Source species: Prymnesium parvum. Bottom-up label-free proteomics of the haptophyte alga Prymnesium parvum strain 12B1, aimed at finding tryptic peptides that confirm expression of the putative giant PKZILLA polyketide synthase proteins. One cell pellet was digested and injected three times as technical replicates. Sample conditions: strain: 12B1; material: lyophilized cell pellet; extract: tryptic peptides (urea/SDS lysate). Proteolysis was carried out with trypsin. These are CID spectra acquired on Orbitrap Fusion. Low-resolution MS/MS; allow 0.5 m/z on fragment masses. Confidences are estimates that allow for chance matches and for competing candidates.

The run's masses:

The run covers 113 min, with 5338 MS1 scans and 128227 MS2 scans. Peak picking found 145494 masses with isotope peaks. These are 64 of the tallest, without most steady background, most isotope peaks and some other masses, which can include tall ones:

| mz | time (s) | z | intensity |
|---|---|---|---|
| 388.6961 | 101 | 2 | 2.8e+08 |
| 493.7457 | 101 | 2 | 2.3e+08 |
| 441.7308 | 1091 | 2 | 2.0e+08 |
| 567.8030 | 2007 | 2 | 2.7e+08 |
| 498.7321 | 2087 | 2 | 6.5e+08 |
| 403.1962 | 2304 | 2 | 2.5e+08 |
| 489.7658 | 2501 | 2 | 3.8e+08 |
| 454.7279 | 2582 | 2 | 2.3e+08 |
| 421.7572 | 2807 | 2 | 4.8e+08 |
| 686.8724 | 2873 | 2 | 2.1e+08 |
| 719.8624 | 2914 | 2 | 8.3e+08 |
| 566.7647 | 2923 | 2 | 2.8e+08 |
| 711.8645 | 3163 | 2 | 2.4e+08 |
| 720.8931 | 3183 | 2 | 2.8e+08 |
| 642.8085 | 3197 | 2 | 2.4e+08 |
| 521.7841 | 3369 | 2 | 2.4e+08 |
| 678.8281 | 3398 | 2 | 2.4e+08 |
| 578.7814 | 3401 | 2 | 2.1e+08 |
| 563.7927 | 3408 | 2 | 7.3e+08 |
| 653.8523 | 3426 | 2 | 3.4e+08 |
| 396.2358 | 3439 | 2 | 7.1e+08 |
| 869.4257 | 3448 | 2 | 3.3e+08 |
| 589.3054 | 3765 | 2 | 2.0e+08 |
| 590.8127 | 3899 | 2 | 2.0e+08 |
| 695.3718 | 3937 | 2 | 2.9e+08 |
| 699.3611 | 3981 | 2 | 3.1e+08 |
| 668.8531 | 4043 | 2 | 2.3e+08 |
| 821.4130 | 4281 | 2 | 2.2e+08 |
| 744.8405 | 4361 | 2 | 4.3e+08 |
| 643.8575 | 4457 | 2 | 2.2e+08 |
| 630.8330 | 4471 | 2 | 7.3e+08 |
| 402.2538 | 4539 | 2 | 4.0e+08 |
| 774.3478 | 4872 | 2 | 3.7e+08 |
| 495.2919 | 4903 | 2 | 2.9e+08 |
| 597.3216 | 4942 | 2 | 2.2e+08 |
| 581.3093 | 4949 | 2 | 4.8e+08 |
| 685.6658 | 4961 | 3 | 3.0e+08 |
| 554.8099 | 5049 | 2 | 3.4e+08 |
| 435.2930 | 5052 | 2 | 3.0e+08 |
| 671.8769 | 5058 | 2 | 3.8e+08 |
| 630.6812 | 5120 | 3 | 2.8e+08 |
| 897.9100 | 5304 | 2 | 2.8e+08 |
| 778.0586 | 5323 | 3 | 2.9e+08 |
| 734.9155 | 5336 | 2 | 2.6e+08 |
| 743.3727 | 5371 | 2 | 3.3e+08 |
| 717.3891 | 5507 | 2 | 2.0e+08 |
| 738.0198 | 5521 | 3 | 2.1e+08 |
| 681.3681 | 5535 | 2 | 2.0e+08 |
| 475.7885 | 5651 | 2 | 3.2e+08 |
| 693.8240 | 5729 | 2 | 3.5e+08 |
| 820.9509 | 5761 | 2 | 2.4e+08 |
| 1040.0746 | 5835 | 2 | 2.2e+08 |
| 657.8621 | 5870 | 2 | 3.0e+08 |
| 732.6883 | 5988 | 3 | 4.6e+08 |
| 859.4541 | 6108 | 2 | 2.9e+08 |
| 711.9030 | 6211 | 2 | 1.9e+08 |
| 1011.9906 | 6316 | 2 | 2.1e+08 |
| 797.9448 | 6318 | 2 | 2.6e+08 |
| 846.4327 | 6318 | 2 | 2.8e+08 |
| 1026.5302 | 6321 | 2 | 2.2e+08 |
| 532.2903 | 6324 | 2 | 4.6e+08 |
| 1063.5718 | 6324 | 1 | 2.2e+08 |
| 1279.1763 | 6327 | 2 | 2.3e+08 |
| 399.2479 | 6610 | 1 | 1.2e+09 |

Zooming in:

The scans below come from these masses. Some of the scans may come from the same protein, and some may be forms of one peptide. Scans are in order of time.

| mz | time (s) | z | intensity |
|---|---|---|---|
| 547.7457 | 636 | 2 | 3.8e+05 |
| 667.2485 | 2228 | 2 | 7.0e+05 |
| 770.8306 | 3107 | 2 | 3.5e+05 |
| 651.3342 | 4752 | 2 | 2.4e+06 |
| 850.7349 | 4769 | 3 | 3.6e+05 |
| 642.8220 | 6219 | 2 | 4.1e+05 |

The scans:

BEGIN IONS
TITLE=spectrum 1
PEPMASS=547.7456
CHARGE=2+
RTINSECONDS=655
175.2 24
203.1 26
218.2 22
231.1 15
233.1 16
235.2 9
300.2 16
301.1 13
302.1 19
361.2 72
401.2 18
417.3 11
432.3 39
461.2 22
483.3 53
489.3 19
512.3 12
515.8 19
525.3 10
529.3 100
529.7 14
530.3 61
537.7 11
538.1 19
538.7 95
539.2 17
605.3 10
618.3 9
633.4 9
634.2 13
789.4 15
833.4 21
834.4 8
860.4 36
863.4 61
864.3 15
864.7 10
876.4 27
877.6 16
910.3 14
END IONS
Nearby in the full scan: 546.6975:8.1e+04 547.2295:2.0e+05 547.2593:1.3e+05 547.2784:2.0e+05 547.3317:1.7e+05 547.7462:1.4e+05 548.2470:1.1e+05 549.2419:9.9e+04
What each peak is:
- 538.7: prec-H2O^2
- 860.4: y9
- 175.2: y1
- 461.2: y4
- 833.4: b9
- 789.4: y8
- 634.2: b7
- 235.2: b2
- 834.4: b9+i
ID: SM(+15.99)AGDGVQASR [98%]

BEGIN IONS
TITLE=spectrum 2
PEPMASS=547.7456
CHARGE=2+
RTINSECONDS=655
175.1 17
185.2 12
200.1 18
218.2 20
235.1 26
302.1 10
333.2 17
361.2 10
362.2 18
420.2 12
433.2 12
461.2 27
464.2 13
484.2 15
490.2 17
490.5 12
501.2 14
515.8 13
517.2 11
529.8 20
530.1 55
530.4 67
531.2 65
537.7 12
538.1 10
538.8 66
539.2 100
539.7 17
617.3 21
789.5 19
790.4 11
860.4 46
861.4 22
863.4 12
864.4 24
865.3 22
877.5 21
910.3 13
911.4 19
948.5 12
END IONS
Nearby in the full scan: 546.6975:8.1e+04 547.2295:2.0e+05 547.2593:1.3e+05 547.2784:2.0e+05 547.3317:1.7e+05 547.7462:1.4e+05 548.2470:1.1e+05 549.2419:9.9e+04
The same precursor as scan 1 and at about the same time. Shared peaks include that scan's b2, y1, y4, y8 and y9.
What each peak is:
- 539.2: prec-H2O^2
- 860.4: y9
- 461.2: y4
- 235.1: b2
- 861.4: y9+i
- 617.3: y6
- 789.5: y8
- 333.2: y3
- 175.1: y1
- 790.4: y8+i
- 517.2: b6-H2O
ID: SM(+15.99)AGDGVQASR [99%]

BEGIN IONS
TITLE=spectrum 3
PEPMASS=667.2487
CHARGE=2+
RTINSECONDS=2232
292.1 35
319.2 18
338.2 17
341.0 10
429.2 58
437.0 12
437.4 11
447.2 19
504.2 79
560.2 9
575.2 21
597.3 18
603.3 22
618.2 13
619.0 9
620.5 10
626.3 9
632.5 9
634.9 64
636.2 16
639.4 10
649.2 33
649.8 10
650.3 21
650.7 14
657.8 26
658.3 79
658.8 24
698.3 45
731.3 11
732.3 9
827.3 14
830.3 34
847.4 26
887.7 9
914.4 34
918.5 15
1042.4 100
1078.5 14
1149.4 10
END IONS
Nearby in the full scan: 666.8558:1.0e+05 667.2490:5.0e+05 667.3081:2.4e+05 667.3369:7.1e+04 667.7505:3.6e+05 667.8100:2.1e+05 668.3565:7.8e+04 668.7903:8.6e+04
What each peak is:
- 1042.4: y8
- 658.3: prec-H2O^2
- 698.3: y5
- 292.1: b2
- 914.4: y7
- 597.3: y4
- 636.2: b5
- 827.3: y6
- 618.2: b5-H2O
ID: MC(+57.02)QSETC(+57.02)FDR [99%]

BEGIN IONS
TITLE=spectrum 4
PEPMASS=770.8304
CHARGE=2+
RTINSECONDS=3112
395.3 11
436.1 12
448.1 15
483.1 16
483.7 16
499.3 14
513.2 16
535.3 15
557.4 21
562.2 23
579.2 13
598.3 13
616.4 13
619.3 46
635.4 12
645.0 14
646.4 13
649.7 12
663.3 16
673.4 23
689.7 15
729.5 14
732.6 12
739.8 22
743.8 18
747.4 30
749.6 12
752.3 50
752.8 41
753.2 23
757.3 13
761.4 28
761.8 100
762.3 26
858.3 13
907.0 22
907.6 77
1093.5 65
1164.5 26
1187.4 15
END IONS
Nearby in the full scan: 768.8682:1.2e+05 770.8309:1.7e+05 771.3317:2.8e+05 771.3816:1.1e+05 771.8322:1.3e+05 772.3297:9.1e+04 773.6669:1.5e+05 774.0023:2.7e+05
What each peak is:
- 761.8: prec-H2O^2
- 907.6: y7
- 1093.5: y8
- 619.3: y5
- 747.4: y6
- 1164.5: y9
- 562.2: y4
- 448.1: y3 or b5
- 616.4: b6-H2O
ID: TSSTAWC(+57.02)QGNC(+57.02)LR [99%]

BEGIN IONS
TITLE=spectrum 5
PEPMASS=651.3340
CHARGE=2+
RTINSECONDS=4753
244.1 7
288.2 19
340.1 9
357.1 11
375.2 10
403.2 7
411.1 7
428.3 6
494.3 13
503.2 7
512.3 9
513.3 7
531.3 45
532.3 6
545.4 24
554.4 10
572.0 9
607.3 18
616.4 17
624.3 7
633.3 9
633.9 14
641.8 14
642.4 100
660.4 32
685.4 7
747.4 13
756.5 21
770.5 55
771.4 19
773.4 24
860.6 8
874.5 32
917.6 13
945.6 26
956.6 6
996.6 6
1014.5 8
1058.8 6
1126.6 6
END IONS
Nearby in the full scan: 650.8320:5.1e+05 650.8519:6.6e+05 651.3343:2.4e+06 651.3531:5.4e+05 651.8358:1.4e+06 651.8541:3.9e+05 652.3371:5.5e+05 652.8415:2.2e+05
What each peak is:
- 531.3: y4
- 660.4: y5
- 874.5: y7
- 945.6: y8
- 773.4: y6
- 756.5: y6-NH3
- 288.2: y2
- 771.4: b7
- 357.1: b3
- 512.3: b5-NH3
- 340.1: b3-NH3
- 1014.5: b9
- 403.2: y3
- 411.1: b4-NH3
- 624.3: b6-H2O
- 244.1: b2
- 1058.8: y9
- 428.3: b4
- 532.3: y4+i
- 996.6: b9-H2O
ID: QDIATLEQDIR [99%]

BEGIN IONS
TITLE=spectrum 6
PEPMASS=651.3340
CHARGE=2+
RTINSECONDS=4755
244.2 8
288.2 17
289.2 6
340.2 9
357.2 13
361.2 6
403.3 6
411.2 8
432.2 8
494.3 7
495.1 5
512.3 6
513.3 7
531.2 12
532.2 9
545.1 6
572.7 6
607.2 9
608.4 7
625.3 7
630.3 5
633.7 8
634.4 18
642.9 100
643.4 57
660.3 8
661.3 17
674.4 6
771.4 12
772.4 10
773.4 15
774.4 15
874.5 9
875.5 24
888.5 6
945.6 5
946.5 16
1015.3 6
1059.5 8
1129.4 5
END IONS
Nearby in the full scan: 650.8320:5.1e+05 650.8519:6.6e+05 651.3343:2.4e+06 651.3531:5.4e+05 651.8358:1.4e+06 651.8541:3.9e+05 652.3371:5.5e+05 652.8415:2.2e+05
The same precursor as scan 5 and at about the same time. The peaks in common include scan 5's b7, y2, y3, y4, y5, y6, y7 and y8.
What each peak is:
- 288.2: y2
- 773.4: y6
- 357.2: b3
- 531.2: y4
- 771.4: b7
- 340.2: b3-NH3
- 874.5: y7
- 660.3: y5
- 244.2: b2
- 411.2: b4-NH3
- 513.3: y4-H2O
- 625.3: b6-NH3
- 512.3: b5-NH3
- 403.3: y3
- 945.6: y8
ID: QDIATLEQDIR [99%]

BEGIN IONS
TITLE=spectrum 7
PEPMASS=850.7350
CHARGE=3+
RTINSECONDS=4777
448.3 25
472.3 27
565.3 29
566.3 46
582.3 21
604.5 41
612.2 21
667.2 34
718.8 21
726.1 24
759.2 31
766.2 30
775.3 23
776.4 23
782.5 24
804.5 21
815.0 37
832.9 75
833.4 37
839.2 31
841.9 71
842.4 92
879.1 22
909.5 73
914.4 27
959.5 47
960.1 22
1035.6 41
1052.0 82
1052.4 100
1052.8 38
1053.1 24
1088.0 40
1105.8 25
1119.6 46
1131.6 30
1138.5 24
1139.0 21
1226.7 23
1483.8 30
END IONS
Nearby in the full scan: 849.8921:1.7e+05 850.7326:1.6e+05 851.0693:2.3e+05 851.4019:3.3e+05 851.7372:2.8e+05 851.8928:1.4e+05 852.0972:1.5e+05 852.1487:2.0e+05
What each peak is:
- 1052.4: y17^2
- 909.5: b16-H2O^2
- 1088.0: y18^2
- 815.0: y14^2
- 759.2: y19^3
- 448.3: b5
- 1138.5: y19^2 or b20^2
- 879.1: y15^2
ID: TSSTAWC(+57.02)QGNC(+57.02)LRDPTVQLVEK [60%] / something else [40%]

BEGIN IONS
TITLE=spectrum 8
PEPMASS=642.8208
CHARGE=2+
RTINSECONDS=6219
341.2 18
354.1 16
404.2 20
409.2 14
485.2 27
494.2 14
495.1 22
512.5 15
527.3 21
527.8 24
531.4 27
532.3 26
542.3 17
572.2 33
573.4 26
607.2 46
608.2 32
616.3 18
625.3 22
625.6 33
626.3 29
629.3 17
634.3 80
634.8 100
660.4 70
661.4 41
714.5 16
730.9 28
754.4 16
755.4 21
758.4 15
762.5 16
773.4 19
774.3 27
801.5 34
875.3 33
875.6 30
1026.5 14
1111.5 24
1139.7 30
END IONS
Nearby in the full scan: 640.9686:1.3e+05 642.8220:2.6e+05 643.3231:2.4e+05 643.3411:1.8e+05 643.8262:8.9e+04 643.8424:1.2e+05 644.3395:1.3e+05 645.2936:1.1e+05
Compared with scan 5, the neutral mass is about 17.03 Da lighter. Shared peaks include scan 5's y4, y5 and y6. Shifted by that mass: scan 5's b7 to 754.4.
What each peak is:
- 634.3: prec-H2O^2
- 660.4: y5
- 625.6: b6
- 531.4: y4
- 755.4: y6-H2O
- 773.4: y6
- 754.4: b7
- 512.5: b5
- 494.2: b5-H2O
ID: (-17.03)-QDIATLEQDIR [90%]

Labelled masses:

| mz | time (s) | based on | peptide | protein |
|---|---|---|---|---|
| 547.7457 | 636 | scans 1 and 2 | SM(+15.99)AGDGVQASR | ShKT domain-containing protein (A0AB34JHW3) |
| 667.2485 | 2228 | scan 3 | MC(+57.02)QSETC(+57.02)FDR | ShKT domain-containing protein (A0AB34JHW3) |
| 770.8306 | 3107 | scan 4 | TSSTAWC(+57.02)QGNC(+57.02)LR | ShKT domain-containing protein (A0AB34JHW3) |
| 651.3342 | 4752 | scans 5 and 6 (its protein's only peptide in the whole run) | QDIATLEQDIR | Uncharacterized protein (A0AB34K1Y4) (rests on one peptide) |
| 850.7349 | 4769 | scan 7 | TSSTAWC(+57.02)QGNC(+57.02)LRDPTVQLVEK (uncertain) | ShKT domain-containing protein (A0AB34JHW3), if the peptide is right |
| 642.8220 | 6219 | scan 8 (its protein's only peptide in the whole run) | (-17.03)-QDIATLEQDIR | Uncharacterized protein (A0AB34K1Y4) (rests on one peptide) |

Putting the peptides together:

- Scans 1, 2, 3 and 4: 3 peptides of ShKT domain-containing protein (AB1Y20_022548, A0AB34JHW3). These scans cover residues 180-189 and 304-327 of its 355 residues. Scan 7 may belong here too.